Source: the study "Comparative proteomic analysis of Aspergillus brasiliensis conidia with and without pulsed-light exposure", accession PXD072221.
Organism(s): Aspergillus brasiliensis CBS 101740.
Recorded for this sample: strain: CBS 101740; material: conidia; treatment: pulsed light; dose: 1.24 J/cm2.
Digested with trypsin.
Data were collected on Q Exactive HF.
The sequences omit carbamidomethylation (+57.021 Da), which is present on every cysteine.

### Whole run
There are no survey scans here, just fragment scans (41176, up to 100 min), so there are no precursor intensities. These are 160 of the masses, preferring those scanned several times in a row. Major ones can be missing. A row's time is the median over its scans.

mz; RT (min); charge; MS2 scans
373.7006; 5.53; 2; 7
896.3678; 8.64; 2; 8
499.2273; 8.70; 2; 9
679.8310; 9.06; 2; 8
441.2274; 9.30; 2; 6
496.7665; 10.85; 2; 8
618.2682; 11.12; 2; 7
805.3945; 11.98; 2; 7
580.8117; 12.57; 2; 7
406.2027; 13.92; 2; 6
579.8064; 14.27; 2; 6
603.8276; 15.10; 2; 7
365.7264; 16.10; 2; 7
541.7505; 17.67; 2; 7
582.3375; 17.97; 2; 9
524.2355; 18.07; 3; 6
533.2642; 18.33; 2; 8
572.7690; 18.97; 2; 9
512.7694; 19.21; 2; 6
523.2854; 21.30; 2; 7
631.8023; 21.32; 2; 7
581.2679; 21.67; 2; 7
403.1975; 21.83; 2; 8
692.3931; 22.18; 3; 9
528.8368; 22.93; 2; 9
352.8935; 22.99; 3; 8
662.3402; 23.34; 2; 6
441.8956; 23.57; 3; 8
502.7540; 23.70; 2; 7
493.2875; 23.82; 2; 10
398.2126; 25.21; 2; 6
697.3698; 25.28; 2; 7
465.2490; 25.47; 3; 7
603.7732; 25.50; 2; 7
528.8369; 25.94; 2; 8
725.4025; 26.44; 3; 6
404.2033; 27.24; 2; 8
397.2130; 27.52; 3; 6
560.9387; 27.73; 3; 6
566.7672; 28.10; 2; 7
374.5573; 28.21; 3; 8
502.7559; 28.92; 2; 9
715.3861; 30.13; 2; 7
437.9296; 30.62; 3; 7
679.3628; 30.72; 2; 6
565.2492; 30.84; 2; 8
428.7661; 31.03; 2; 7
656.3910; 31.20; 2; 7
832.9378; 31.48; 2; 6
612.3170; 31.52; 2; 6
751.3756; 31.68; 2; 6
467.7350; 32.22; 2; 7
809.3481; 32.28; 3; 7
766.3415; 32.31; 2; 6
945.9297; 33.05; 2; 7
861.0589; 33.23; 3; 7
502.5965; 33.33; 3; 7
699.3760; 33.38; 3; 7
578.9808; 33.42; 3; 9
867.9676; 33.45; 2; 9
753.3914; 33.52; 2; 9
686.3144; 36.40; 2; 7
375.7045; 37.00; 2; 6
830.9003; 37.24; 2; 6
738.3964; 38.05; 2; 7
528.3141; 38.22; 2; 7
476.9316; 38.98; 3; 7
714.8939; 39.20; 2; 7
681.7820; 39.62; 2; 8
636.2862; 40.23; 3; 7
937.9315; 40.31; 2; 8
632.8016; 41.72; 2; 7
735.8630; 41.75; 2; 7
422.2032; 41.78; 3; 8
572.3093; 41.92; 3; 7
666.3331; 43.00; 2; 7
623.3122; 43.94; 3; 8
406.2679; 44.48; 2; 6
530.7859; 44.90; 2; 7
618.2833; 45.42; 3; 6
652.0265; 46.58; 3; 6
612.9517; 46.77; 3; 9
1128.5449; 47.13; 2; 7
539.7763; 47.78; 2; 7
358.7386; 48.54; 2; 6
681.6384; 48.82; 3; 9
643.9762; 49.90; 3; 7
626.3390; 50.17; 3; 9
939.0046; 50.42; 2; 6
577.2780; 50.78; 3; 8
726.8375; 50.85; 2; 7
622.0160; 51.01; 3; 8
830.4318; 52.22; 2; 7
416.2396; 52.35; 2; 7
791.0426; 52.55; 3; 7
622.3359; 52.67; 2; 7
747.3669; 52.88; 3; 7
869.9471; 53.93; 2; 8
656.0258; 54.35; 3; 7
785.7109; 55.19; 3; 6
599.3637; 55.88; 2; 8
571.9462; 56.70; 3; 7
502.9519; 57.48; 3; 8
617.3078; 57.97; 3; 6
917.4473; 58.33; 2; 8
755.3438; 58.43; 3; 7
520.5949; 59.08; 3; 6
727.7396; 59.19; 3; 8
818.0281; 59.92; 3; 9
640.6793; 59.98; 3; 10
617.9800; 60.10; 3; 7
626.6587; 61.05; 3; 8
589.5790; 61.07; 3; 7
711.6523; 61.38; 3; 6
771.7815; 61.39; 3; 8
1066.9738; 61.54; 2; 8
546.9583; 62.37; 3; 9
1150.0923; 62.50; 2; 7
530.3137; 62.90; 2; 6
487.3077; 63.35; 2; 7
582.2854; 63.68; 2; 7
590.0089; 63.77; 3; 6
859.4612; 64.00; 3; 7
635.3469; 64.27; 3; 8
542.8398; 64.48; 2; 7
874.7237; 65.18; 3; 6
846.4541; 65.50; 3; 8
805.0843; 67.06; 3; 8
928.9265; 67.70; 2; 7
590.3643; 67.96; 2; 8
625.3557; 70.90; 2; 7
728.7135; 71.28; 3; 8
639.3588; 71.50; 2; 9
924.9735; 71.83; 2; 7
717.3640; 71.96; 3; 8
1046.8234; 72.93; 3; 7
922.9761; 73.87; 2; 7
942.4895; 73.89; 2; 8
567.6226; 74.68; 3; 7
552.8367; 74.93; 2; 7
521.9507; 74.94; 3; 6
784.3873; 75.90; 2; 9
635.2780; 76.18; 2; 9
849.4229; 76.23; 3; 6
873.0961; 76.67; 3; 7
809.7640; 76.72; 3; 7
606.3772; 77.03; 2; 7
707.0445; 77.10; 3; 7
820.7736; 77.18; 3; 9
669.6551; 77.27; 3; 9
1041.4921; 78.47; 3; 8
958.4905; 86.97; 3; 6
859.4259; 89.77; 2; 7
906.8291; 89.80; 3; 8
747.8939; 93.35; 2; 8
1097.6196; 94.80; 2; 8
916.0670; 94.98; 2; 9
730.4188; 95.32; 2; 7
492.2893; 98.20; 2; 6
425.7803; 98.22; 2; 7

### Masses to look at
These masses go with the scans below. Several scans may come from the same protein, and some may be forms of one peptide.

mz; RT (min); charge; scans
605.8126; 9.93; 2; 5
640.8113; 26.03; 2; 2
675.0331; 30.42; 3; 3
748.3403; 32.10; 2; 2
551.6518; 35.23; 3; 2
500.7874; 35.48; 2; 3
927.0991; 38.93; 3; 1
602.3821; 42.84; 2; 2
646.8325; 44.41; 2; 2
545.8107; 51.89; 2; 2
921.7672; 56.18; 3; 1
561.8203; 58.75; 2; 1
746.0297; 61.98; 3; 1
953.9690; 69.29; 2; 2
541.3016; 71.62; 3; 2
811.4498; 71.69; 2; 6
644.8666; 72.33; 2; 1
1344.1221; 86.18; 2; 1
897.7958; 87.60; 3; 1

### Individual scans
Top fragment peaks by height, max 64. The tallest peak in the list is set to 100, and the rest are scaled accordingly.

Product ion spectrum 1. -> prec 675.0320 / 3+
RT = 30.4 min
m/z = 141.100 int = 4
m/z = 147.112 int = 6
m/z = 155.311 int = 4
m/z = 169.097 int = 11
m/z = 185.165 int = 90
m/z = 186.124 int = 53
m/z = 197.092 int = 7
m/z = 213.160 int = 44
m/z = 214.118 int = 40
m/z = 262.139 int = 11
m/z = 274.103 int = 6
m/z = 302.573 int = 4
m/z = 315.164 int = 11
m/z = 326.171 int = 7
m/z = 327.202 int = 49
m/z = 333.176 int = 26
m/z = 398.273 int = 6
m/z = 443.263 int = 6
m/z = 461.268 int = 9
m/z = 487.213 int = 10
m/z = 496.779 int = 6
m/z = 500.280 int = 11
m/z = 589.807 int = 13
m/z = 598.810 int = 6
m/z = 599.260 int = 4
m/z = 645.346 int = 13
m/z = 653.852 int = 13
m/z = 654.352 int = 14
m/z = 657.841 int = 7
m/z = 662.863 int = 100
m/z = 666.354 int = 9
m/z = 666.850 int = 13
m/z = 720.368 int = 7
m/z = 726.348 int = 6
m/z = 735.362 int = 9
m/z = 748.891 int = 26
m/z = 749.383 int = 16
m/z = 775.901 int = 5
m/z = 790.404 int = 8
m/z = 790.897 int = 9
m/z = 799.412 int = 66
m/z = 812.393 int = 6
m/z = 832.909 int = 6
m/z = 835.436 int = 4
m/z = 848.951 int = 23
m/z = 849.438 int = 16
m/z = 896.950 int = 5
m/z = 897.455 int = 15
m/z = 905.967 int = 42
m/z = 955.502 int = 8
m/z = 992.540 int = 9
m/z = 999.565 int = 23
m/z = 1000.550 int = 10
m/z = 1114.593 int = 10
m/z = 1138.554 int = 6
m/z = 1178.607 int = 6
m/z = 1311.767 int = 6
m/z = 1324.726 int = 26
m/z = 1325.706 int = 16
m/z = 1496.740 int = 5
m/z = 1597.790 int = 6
Assigned peaks:
y_1	147.112
a_2	185.165
int. VN-CO	186.124
b_2	213.160
int. VN	214.118
y_2	262.139
int. TGD	274.103
y_3-H2O	315.164
int. DPI	326.171
b_3	327.202
y_3	333.176
y_4-H2O	443.263
y_4	461.268
y_9^2	500.280
y_12-H2O^2	653.852
y_12-NH3^2	654.352
y_12^2	662.863
y_13^2	720.368
y_14^2	748.891
y_15-H2O^2	790.404
y_15-NH3^2	790.897
y_15^2	799.412
y_16^2	848.951
y_17-H2O^2	896.950
y_17-NH3^2	897.455
y_17^2	905.967
y_18^2	955.502
y_9	999.565
y_10	1114.593
y_12	1324.726
y_15	1597.790
Suggested sequence: IVNVTGDPIDERGPVKADK
How sure: firm
Other possibilities: -

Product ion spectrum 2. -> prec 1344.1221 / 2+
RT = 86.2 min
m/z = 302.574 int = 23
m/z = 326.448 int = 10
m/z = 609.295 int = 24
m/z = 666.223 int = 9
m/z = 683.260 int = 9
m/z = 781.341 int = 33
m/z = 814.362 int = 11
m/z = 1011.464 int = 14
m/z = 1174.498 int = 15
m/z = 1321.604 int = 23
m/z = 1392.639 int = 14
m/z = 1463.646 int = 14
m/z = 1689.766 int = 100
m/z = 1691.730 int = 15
Assigned peaks:
y_5	609.295
y_7	781.341
y_9	1011.464
y_10	1174.498
y_11	1321.604
y_12	1392.639
y_13	1463.646
y_15	1689.766
Suggested sequence: AIINGEGDDLPEAAFYMVGDFESAR
How sure: good
Other possibilities: -

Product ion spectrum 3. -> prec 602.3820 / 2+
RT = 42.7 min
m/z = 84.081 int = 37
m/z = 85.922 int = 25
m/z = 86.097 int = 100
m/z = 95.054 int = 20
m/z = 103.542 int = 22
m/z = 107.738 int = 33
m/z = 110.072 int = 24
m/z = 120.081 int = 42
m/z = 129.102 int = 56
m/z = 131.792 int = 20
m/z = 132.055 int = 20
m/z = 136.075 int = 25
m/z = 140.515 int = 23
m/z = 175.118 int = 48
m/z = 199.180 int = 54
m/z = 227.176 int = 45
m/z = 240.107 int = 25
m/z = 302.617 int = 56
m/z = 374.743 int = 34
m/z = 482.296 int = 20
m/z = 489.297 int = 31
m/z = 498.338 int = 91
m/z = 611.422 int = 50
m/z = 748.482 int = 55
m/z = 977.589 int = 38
Assigned peaks:
immonium L/I	86.097
immonium H	110.072
y_1	175.118
a_2	199.180
b_2	227.176
y_6^2	374.743
y_8^2	489.297
y_4	498.338
y_5	611.422
y_6	748.482
y_8	977.589
Suggested sequence: ILTQHIPILR
How sure: firm
Other possibilities: -

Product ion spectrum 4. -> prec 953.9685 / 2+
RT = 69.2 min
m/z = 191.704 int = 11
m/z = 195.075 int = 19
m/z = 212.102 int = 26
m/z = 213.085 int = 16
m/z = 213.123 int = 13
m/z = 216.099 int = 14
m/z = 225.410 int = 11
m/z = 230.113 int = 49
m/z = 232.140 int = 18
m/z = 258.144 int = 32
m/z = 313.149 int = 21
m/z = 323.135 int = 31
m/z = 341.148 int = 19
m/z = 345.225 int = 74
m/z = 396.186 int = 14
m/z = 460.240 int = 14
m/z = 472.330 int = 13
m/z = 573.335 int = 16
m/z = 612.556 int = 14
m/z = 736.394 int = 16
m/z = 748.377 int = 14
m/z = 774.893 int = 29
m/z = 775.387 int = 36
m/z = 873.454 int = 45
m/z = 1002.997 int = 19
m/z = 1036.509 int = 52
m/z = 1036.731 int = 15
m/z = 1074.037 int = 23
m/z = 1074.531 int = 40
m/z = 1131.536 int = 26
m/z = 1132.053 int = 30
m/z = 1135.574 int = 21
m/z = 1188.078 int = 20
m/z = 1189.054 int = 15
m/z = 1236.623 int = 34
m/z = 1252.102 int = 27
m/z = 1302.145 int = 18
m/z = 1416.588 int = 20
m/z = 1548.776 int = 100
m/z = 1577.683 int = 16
Assigned peaks:
int. TQ-H2O	212.102
b_2-H2O	213.085
int. SQ	216.099
int. TQ	230.113
y_2	232.140
int. QPS	313.149
b_3-H2O	341.148
y_3	345.225
y_5	573.335
y_6	736.394
y_13^2	774.893
y_7	873.454
y_8	1036.509
y_9	1135.574
y_10	1236.623
y_13	1548.776
Suggested sequence: (ac)-STQPSQTVYHYLDIGR
How sure: firm
Other possibilities: -

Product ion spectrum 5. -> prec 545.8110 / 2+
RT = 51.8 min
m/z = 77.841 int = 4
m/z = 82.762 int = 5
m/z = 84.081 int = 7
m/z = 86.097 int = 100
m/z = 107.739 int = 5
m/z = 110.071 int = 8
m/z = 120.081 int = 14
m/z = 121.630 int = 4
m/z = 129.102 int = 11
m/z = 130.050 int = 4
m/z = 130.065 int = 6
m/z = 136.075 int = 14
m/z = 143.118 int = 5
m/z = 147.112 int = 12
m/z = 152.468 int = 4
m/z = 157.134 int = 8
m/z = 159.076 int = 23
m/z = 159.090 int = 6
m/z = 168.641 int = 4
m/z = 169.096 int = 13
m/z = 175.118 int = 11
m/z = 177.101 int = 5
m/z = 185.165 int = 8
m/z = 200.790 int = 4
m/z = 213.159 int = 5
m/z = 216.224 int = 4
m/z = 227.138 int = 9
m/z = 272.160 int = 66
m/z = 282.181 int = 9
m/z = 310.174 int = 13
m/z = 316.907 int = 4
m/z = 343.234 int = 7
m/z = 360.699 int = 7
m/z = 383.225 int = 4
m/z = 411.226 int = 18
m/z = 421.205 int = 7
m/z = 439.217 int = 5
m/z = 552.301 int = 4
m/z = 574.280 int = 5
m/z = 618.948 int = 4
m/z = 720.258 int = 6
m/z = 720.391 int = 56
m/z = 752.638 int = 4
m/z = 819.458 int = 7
Assigned peaks:
immonium K-NH3	84.081
immonium L/I	86.097
y_1-H2O	129.102
immonium Y	136.075
y_1	147.112
b_2	159.076
int. PA	169.096
int. LV-CO	185.165
int. LV	213.159
b_3	272.160
int. PAL	282.181
y_2	310.174
y_6^2	360.699
y_3-H2O	421.205
y_3	439.217
y_4	552.301
y_6	720.391
y_7	819.458
Suggested sequence: TGLVPALEYK
How sure: firm
Other possibilities: -

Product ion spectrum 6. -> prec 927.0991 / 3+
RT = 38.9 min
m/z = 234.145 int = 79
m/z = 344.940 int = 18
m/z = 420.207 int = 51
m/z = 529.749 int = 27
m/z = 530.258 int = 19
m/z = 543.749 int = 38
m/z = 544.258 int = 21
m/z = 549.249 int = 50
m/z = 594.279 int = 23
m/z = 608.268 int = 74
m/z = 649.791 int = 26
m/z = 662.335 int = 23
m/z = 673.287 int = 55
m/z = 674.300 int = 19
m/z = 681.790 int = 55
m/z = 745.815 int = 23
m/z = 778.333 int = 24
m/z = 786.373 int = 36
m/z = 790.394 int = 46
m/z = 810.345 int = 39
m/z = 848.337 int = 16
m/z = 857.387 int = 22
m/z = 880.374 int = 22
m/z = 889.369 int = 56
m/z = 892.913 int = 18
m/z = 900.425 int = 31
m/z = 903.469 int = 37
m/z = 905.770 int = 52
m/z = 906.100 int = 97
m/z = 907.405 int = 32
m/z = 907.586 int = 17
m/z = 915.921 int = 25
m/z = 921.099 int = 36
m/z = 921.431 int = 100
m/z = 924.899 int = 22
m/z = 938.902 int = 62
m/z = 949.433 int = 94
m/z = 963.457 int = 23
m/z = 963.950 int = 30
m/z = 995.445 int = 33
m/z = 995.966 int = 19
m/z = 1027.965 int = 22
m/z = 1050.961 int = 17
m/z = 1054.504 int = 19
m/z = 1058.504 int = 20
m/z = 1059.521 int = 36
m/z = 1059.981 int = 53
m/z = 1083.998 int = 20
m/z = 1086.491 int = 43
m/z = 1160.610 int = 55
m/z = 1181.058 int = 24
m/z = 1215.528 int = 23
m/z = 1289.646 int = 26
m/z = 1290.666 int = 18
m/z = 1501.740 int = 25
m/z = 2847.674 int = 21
Assigned peaks:
y_2	234.145
y_4	420.207
b_9^2	543.749
y_5	549.249
b_10^2	608.268
y_6	662.335
b_6	673.287
b_11^2	681.790
b_12^2	745.815
b_7	786.373
y_7	790.394
b_13^2	810.345
b_15-H2O^2	880.374
b_15^2	889.369
y_8	903.469
y_16-NH3^2	907.405
y_16^2	915.921
parent-H2O^3	921.099
parent-NH3^3	921.431
b_16^2	938.902
b_8	949.433
b_17^2	995.445
b_18-NH3^2	1050.961
b_9	1086.491
y_11	1160.610
b_10	1215.528
y_12	1289.646
Suggested sequence: TREGNDLYHEM(ox)QETGVIQLEGESK
How sure: firm
Other possibilities: -

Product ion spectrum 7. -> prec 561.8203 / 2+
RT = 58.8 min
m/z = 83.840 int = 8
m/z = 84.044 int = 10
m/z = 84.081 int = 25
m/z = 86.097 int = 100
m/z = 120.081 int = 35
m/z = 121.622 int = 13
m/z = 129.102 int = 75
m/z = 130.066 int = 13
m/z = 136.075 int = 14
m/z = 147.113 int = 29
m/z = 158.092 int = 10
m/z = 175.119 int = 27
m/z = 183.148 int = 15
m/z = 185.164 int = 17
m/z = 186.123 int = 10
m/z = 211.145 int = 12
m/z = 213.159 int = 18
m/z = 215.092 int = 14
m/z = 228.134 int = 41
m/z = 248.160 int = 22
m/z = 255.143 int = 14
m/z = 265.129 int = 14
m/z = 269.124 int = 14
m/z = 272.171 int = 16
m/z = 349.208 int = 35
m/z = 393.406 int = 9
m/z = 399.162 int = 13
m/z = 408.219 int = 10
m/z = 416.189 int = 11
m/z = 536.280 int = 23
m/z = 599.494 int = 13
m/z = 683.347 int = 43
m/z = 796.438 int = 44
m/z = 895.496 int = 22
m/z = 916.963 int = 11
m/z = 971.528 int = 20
Assigned peaks:
immonium L/I	86.097
immonium F	120.081
immonium Y	136.075
y_1-NH3	158.092
y_1	175.119
int. VL-CO	185.164
int. VL	213.159
b_3	228.134
y_2-NH3	255.143
y_2	272.171
y_4	536.280
y_5	683.347
y_6	796.438
y_7	895.496
Suggested sequence: AGVVLFTYPR
How sure: firm
Other possibilities: -

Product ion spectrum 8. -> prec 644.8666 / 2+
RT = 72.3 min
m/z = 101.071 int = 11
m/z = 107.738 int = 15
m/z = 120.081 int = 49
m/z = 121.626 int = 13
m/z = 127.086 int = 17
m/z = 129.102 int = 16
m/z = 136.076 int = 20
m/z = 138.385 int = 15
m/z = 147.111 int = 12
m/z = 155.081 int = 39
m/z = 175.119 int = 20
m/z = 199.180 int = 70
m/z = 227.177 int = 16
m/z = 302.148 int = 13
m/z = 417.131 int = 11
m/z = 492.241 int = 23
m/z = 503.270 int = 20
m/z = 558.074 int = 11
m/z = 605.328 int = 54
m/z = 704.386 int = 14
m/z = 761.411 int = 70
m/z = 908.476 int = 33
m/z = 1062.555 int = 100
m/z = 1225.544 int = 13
Assigned peaks:
immonium F	120.081
int. GP-CO	127.086
int. GP	155.081
y_1	175.119
a_2	199.180
b_2	227.177
int. GPF	302.148
y_4	492.241
y_9^2	503.270
y_5	605.328
y_6	704.386
y_7	761.411
y_8	908.476
y_10	1062.555
Suggested sequence: LIGPFGVLESTR
How sure: firm
Other possibilities: -

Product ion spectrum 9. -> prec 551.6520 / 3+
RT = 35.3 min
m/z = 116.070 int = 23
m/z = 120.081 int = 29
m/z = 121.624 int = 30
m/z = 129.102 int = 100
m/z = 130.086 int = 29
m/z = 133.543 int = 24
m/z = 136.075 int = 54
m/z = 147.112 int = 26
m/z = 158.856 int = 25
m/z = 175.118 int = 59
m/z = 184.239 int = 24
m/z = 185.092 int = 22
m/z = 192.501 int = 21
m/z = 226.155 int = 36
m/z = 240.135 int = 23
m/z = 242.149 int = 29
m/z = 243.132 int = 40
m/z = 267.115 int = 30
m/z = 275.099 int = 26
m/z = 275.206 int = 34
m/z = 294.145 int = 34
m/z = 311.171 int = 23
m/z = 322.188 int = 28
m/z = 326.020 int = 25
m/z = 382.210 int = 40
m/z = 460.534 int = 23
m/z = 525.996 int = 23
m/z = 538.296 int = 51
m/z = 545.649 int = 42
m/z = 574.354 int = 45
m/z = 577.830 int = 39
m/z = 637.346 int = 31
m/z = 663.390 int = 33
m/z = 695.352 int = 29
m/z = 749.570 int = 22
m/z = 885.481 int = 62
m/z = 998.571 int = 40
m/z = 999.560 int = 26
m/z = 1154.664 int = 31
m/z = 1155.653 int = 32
Assigned peaks: nothing assigned
Suggested sequence: unknown

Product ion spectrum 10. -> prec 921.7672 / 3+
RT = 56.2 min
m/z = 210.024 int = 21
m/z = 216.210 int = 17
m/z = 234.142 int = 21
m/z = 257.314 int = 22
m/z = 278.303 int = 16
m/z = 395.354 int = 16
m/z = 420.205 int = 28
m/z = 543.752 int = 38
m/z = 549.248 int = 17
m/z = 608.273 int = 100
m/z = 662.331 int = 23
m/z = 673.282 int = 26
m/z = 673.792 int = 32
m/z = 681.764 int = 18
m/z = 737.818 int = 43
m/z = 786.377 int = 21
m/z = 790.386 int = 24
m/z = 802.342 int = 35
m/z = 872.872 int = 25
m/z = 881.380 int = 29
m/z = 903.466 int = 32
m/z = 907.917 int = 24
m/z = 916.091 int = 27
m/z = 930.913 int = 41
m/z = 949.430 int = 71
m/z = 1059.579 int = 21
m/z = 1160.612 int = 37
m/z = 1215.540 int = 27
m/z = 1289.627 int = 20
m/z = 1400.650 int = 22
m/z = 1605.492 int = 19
Compared with scan 6, this peptide measures about 16.00 Da lighter. The peaks in common include that scan's b_10^2, y_2, y_4, y_5, y_6, y_7, y_8 and y_11. Shifted by that mass, divided by the ion's charge: scan 6's b_11^2 to 673.792, b_12^2 to 737.818, b_13^2 to 802.342, b_15^2 to 881.380, b_16^2 to 930.913.
Assigned peaks:
y_2	234.142
y_4	420.205
b_9^2	543.752
y_5	549.248
b_10^2	608.273
y_6	662.331
b_6	673.282
b_11^2	673.792
b_12^2	737.818
b_7	786.377
y_7	790.386
b_13^2	802.342
b_15-NH3^2	872.872
b_15^2	881.380
y_8	903.466
y_16^2	907.917
parent-NH3^3	916.091
b_16^2	930.913
b_8	949.430
y_10	1059.579
y_11	1160.612
b_10	1215.540
Suggested sequence: TREGNDLYHEMQETGVIQLEGESK
How sure: firm
Other possibilities: -

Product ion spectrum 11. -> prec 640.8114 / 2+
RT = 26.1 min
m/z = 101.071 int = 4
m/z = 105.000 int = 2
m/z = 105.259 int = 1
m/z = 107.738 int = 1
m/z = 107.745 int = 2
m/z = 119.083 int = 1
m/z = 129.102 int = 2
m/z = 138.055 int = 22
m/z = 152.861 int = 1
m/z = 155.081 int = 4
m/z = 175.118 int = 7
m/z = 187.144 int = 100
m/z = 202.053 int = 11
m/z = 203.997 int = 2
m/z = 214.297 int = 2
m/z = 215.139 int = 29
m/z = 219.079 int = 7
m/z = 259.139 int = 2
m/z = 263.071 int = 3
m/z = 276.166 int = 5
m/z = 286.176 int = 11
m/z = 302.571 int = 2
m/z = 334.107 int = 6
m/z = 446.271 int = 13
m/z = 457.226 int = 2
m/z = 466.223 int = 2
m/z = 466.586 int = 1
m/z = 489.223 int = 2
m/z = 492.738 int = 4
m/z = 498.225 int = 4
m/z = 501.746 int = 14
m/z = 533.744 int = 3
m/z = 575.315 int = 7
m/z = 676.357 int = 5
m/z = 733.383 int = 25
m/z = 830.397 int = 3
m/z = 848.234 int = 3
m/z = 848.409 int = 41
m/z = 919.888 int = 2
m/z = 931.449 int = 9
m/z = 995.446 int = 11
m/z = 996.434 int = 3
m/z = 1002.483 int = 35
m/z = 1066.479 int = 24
Assigned peaks:
y_1	175.118
a_2	187.144
b_2	215.139
int. AM(ox)	219.079
y_2-NH3	259.139
int. M(ox)D	263.071
y_2	276.166
b_3	286.176
int. AM(ox)D	334.107
y_4	446.271
y_9-H2O^2	489.223
y_9^2	498.225
y_10-CH4SO^2	501.746
y_10^2	533.744
y_5	575.315
y_6	676.357
y_7	733.383
y_8-H2O	830.397
y_8	848.409
y_9-CH4SO	931.449
y_9	995.446
y_10-CH4SO	1002.483
y_10	1066.479
Suggested sequence: TIAM(ox)DGTEGLTR
How sure: firm
Other possibilities: -

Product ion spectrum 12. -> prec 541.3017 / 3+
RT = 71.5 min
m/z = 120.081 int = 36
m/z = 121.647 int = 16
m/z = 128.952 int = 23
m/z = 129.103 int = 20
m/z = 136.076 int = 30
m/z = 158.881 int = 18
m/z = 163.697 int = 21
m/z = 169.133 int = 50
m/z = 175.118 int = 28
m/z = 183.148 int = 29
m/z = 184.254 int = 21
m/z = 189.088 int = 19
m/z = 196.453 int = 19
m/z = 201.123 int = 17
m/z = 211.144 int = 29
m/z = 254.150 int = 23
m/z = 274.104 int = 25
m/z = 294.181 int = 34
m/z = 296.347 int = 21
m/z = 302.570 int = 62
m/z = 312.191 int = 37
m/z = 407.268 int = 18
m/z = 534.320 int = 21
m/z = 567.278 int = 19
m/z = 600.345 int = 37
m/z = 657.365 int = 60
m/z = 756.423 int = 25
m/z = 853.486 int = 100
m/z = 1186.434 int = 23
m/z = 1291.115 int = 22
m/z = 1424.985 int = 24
Assigned peaks:
y_1	175.118
a_2	189.088
int. PVG	254.150
b_3	274.104
int. PIT-H2O	294.181
int. PIT	312.191
y_11^2	534.320
y_6	600.345
y_7	657.365
y_8	756.423
y_9	853.486
Suggested sequence: DTGAPITIPVGPGTLGR
How sure: good
Other possibilities: -

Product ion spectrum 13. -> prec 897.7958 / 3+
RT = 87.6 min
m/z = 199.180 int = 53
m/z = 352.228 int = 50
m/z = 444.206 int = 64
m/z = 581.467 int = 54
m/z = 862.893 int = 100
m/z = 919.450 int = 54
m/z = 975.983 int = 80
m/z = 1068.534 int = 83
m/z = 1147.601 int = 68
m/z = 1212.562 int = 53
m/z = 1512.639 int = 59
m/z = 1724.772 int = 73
Assigned peaks:
b_4	444.206
y_15^2	862.893
y_16^2	919.450
y_17^2	975.983
y_10	1147.601
y_15	1724.772
Suggested sequence: SLQDIIAILGM(diox)DELSEADKLTVER
How sure: speculative
Other possibilities: -

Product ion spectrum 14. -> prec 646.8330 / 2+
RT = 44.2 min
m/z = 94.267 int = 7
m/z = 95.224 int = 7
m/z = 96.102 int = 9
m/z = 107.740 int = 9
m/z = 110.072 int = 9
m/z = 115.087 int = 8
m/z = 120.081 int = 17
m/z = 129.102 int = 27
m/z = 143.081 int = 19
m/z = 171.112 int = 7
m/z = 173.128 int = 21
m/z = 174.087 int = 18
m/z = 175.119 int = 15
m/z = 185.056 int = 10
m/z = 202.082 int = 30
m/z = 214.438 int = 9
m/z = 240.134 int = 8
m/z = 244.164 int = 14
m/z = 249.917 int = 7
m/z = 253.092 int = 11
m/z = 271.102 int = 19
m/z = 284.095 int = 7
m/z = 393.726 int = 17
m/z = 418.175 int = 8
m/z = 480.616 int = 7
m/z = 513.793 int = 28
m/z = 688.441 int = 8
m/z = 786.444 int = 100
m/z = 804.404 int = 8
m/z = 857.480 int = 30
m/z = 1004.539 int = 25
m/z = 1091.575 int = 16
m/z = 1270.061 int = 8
Assigned peaks:
immonium F	120.081
a_2	174.087
y_1	175.119
b_2-NH3	185.056
b_2	202.082
b_3-H2O	271.102
y_7^2	393.726
b_4-H2O	418.175
y_7	786.444
y_8	857.480
y_10	1091.575
Suggested sequence: NSSFAPSNIISR
How sure: good
Other possibilities: -

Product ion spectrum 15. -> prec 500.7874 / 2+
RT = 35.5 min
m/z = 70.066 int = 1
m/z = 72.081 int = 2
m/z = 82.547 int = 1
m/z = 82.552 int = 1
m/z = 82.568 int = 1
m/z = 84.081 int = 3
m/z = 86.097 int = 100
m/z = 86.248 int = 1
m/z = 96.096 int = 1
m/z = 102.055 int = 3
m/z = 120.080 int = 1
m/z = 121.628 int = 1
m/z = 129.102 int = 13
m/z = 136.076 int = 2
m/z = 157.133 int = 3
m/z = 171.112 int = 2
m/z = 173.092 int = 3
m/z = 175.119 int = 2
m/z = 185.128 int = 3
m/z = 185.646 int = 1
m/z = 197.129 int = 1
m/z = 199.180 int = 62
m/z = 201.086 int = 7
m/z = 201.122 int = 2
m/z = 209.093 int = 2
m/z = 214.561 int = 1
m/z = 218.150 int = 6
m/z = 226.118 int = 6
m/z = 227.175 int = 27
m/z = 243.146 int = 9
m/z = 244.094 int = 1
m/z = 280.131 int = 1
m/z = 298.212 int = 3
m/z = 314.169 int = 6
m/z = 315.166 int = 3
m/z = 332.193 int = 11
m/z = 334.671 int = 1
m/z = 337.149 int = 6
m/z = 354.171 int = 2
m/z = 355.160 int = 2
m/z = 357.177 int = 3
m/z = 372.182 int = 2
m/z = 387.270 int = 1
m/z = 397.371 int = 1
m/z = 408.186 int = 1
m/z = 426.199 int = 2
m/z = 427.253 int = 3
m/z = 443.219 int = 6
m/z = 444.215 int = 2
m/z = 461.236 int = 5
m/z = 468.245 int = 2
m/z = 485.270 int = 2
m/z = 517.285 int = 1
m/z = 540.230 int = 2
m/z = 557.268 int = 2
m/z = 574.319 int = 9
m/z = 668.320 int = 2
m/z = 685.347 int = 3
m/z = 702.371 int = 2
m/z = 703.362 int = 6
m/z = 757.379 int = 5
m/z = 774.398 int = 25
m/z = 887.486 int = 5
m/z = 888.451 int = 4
Assigned peaks:
immonium K-NH3	84.081
immonium L/I	86.097
immonium E	102.055
int. LA-CO	157.133
int. AE-CO	173.092
int. LA	185.128
a_2	199.180
int. AE	201.086
y_2-NH3	201.122
y_2	218.150
b_2	227.175
int. NK	243.146
int. EN	244.094
b_3	298.212
int. LAE	314.169
y_3-NH3	315.166
y_3	332.193
int. LEN	357.177
b_4	427.253
y_4	461.236
int. LENK	485.270
y_5	574.319
y_6-H2O	685.347
y_6	703.362
y_7-NH3	757.379
y_7	774.398
y_8	887.486
Suggested sequence: ILAELENKA
How sure: firm
Other possibilities: -

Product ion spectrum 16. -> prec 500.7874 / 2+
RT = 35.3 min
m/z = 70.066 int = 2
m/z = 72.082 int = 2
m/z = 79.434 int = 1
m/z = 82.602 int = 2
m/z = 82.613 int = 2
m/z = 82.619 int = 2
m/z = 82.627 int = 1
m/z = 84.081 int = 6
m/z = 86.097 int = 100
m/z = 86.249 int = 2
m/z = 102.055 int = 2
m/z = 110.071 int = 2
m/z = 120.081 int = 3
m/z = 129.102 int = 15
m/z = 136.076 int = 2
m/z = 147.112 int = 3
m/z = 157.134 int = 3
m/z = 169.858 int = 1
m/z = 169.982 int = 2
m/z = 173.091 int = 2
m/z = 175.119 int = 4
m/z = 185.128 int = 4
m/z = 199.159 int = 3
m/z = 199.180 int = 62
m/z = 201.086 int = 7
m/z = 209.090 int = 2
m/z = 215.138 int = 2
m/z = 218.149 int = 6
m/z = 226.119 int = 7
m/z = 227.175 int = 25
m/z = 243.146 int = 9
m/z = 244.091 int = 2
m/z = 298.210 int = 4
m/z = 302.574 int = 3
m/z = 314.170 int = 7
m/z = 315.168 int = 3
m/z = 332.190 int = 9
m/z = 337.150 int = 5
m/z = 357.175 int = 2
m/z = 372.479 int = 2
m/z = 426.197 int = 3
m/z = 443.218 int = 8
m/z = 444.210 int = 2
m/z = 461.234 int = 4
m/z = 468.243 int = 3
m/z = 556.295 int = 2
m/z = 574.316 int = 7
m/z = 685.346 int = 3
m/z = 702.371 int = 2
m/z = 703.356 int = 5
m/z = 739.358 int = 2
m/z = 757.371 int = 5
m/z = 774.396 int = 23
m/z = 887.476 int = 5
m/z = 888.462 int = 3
The same precursor as scan 15 and at about the same time. Recurring here: that scan's b_3, y_2, y_3, y_4, y_5, y_6, y_7 and y_8.
Assigned peaks:
immonium K-NH3	84.081
immonium L/I	86.097
immonium E	102.055
int. LA-CO	157.134
int. AE-CO	173.091
int. LA	185.128
a_2	199.180
int. AE	201.086
y_2	218.149
b_2	227.175
int. EN	244.091
b_3	298.210
int. LAE	314.170
y_3-NH3	315.168
y_3	332.190
int. LEN	357.175
y_4-H2O	443.218
y_4-NH3	444.210
y_4	461.234
y_5-H2O	556.295
y_5	574.316
y_6-H2O	685.346
y_6	703.356
y_7-NH3	757.371
y_7	774.396
y_8	887.476
Suggested sequence: ILAELENKA
How sure: firm
Other possibilities: -

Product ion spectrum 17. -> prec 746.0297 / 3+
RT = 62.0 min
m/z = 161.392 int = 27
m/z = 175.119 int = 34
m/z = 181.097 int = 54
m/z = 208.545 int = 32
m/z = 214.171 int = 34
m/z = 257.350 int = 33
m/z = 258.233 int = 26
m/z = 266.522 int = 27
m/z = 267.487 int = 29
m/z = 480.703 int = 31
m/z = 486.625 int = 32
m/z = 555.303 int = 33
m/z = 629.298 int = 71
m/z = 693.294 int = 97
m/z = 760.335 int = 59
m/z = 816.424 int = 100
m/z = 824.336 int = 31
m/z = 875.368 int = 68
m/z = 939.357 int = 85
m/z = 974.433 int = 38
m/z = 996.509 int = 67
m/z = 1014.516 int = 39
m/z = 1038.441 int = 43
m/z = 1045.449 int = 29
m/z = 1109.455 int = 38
Assigned peaks:
y_1	175.119
y_6-CH4SO	629.298
y_6	693.294
y_7-CH4SO	760.335
b_8	816.424
y_7	824.336
y_8-CH4SO	875.368
y_8	939.357
y_9-CH4SO	974.433
b_10-H2O	996.509
b_10	1014.516
y_9	1038.441
y_10	1109.455
Suggested sequence: IPSAVGYQPTLAVDMGGM(ox)QER
How sure: good
Other possibilities: -

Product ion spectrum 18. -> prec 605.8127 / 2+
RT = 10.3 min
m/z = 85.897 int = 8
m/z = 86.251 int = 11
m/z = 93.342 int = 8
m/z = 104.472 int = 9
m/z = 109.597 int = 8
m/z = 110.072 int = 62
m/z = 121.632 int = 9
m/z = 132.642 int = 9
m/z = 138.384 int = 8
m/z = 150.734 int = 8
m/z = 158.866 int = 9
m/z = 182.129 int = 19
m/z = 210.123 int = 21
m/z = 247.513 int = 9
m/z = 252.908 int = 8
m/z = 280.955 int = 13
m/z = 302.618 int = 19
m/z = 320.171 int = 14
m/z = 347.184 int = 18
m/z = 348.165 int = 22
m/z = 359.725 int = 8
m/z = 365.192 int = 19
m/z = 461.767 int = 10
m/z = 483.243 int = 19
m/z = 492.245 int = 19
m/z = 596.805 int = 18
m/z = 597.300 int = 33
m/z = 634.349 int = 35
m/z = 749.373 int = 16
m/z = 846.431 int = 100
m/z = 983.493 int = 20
Assigned peaks:
immonium H	110.072
b_2-H2O	210.123
b_3-H2O	347.184
b_3-NH3	348.165
b_3	365.192
y_9-H2O^2	483.243
y_9^2	492.245
parent-H2O^2	596.805
parent-NH3^2	597.300
y_6	634.349
y_7	749.373
y_8	846.431
y_9	983.493
Suggested sequence: QVHPDTGISTR
How sure: good
Other possibilities: -

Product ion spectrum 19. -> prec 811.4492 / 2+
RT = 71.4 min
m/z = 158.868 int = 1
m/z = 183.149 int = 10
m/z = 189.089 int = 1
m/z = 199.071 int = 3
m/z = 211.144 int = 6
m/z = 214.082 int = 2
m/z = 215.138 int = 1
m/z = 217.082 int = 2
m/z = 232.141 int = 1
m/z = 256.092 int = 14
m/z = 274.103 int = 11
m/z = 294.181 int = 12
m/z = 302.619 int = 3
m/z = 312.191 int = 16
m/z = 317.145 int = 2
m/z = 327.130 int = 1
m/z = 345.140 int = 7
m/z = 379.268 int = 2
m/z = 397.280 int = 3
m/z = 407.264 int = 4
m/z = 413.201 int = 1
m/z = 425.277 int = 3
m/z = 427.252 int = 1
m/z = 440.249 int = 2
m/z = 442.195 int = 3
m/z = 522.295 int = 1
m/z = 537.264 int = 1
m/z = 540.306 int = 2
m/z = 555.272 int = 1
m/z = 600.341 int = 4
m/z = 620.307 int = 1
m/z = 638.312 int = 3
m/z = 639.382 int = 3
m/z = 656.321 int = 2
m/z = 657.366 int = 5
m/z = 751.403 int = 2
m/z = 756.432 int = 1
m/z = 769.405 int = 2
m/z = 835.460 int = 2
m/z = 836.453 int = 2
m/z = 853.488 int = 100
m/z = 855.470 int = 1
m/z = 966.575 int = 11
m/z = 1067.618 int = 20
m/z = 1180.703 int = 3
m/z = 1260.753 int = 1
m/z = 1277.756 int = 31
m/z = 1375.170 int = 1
The same neutral mass as scan 12, in a different charge state and at about the same time. Recurring here: that scan's b_3, y_6, y_7, y_8 and y_9.
Assigned peaks:
int. PI-CO	183.149
a_2	189.089
b_2-H2O	199.071
int. PI	211.144
int. IT	215.138
b_2	217.082
y_2	232.141
b_3-H2O	256.092
b_3	274.103
int. PIT-H2O	294.181
int. PIT	312.191
a_4	317.145
b_4-H2O	327.130
b_4	345.140
int. PITI	425.277
y_9^2	427.252
b_5	442.195
b_6-H2O	537.264
b_6	555.272
y_6	600.341
b_7-H2O	638.312
y_13^2	639.382
b_7	656.321
y_7	657.366
b_8-H2O	751.403
y_8	756.432
b_8	769.405
y_9-NH3	836.453
y_9	853.488
y_10	966.575
y_11	1067.618
y_12	1180.703
y_13	1277.756
Suggested sequence: DTGAPITIPVGPGTLGR
How sure: firm
Other possibilities: -

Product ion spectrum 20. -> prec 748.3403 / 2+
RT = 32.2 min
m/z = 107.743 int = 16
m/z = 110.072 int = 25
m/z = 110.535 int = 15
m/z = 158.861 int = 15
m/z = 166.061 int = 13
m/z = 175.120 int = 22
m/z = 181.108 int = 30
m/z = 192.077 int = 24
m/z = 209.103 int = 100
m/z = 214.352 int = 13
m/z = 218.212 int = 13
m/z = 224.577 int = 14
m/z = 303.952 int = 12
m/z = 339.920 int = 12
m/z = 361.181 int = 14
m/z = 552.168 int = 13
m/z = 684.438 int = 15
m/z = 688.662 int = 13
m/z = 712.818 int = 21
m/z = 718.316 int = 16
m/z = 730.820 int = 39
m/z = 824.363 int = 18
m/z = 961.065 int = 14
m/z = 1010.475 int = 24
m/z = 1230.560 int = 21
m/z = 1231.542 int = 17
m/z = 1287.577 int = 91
Assigned peaks:
immonium H	110.072
y_1	175.120
a_2	181.108
b_2	209.103
y_3	361.181
y_13^2	712.818
y_7	824.363
y_9	1010.475
y_11	1230.560
y_12	1287.577
Suggested sequence: AHGGYSVFCGVGER
How sure: firm
Other possibilities: -

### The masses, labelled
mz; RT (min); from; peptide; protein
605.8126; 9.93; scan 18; QVHPDTGISTR; Histone H2B (A0A1L9V3J1)
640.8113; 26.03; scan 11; TIAM(ox)DGTEGLTR; ATP synthase subunit beta (A0A1L9UZR1)
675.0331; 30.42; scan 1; IVNVTGDPIDERGPVKADK; ATP synthase subunit beta (A0A1L9UZR1)
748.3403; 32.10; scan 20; AHGGYSVFCGVGER; ATP synthase subunit beta (A0A1L9UZR1)
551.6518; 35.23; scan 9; unknown; -
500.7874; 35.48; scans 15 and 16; ILAELENKA; ATP synthase subunit beta (A0A1L9UZR1)
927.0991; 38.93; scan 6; TREGNDLYHEM(ox)QETGVIQLEGESK; ATP synthase subunit beta (A0A1L9UZR1)
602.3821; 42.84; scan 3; ILTQHIPILR; Glutathione S-transferase (A0A1L9UJC9)
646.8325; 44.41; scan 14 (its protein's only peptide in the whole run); NSSFAPSNIISR; ATP synthase subunit g, mitochondrial (A0A1L9US20) (rests on one peptide)
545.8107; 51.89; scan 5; TGLVPALEYK; Glutathione S-transferase (A0A1L9UJC9)
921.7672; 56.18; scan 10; TREGNDLYHEMQETGVIQLEGESK; ATP synthase subunit beta (A0A1L9UZR1)
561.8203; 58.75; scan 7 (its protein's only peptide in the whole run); AGVVLFTYPR; thioredoxin-dependent peroxiredoxin (A0A1L9UII2) (rests on one peptide)
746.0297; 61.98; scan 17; IPSAVGYQPTLAVDMGGM(ox)QER; ATP synthase subunit beta (A0A1L9UZR1)
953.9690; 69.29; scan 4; (ac)-STQPSQTVYHYLDIGR; Glutathione S-transferase (A0A1L9UJC9)
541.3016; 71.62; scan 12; DTGAPITIPVGPGTLGR; ATP synthase subunit beta (A0A1L9UZR1)
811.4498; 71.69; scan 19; DTGAPITIPVGPGTLGR; ATP synthase subunit beta (A0A1L9UZR1)
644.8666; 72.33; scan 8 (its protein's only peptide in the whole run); LIGPFGVLESTR; ACT domain-containing protein (A0A1L9UI57) (rests on one peptide)
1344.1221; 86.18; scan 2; AIINGEGDDLPEAAFYMVGDFESAR; ATP synthase subunit beta (A0A1L9UZR1)
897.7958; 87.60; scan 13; SLQDIIAILGM(diox)DELSEADKLTVER (only a guess); ATP synthase subunit beta (A0A1L9UZR1), if the peptide is right

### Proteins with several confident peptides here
- Scans 1, 2, 6, 10, 11, 12, 15, 16, 17, 19 and 20: 8 peptides of ATP synthase subunit beta (ASPBRDRAFT_228390, A0A1L9UZR1). These scans cover residues 98-109, 115-150, 214-251, 312-332, 480-504 and 510-518 of its 518 residues. Scan 13 may belong here too.
- Scans 3, 4 and 5: 3 peptides of Glutathione S-transferase (ASPBRDRAFT_126401, A0A1L9UJC9). These scans cover residues 2-17, 61-70 and 73-82 of its 205 residues.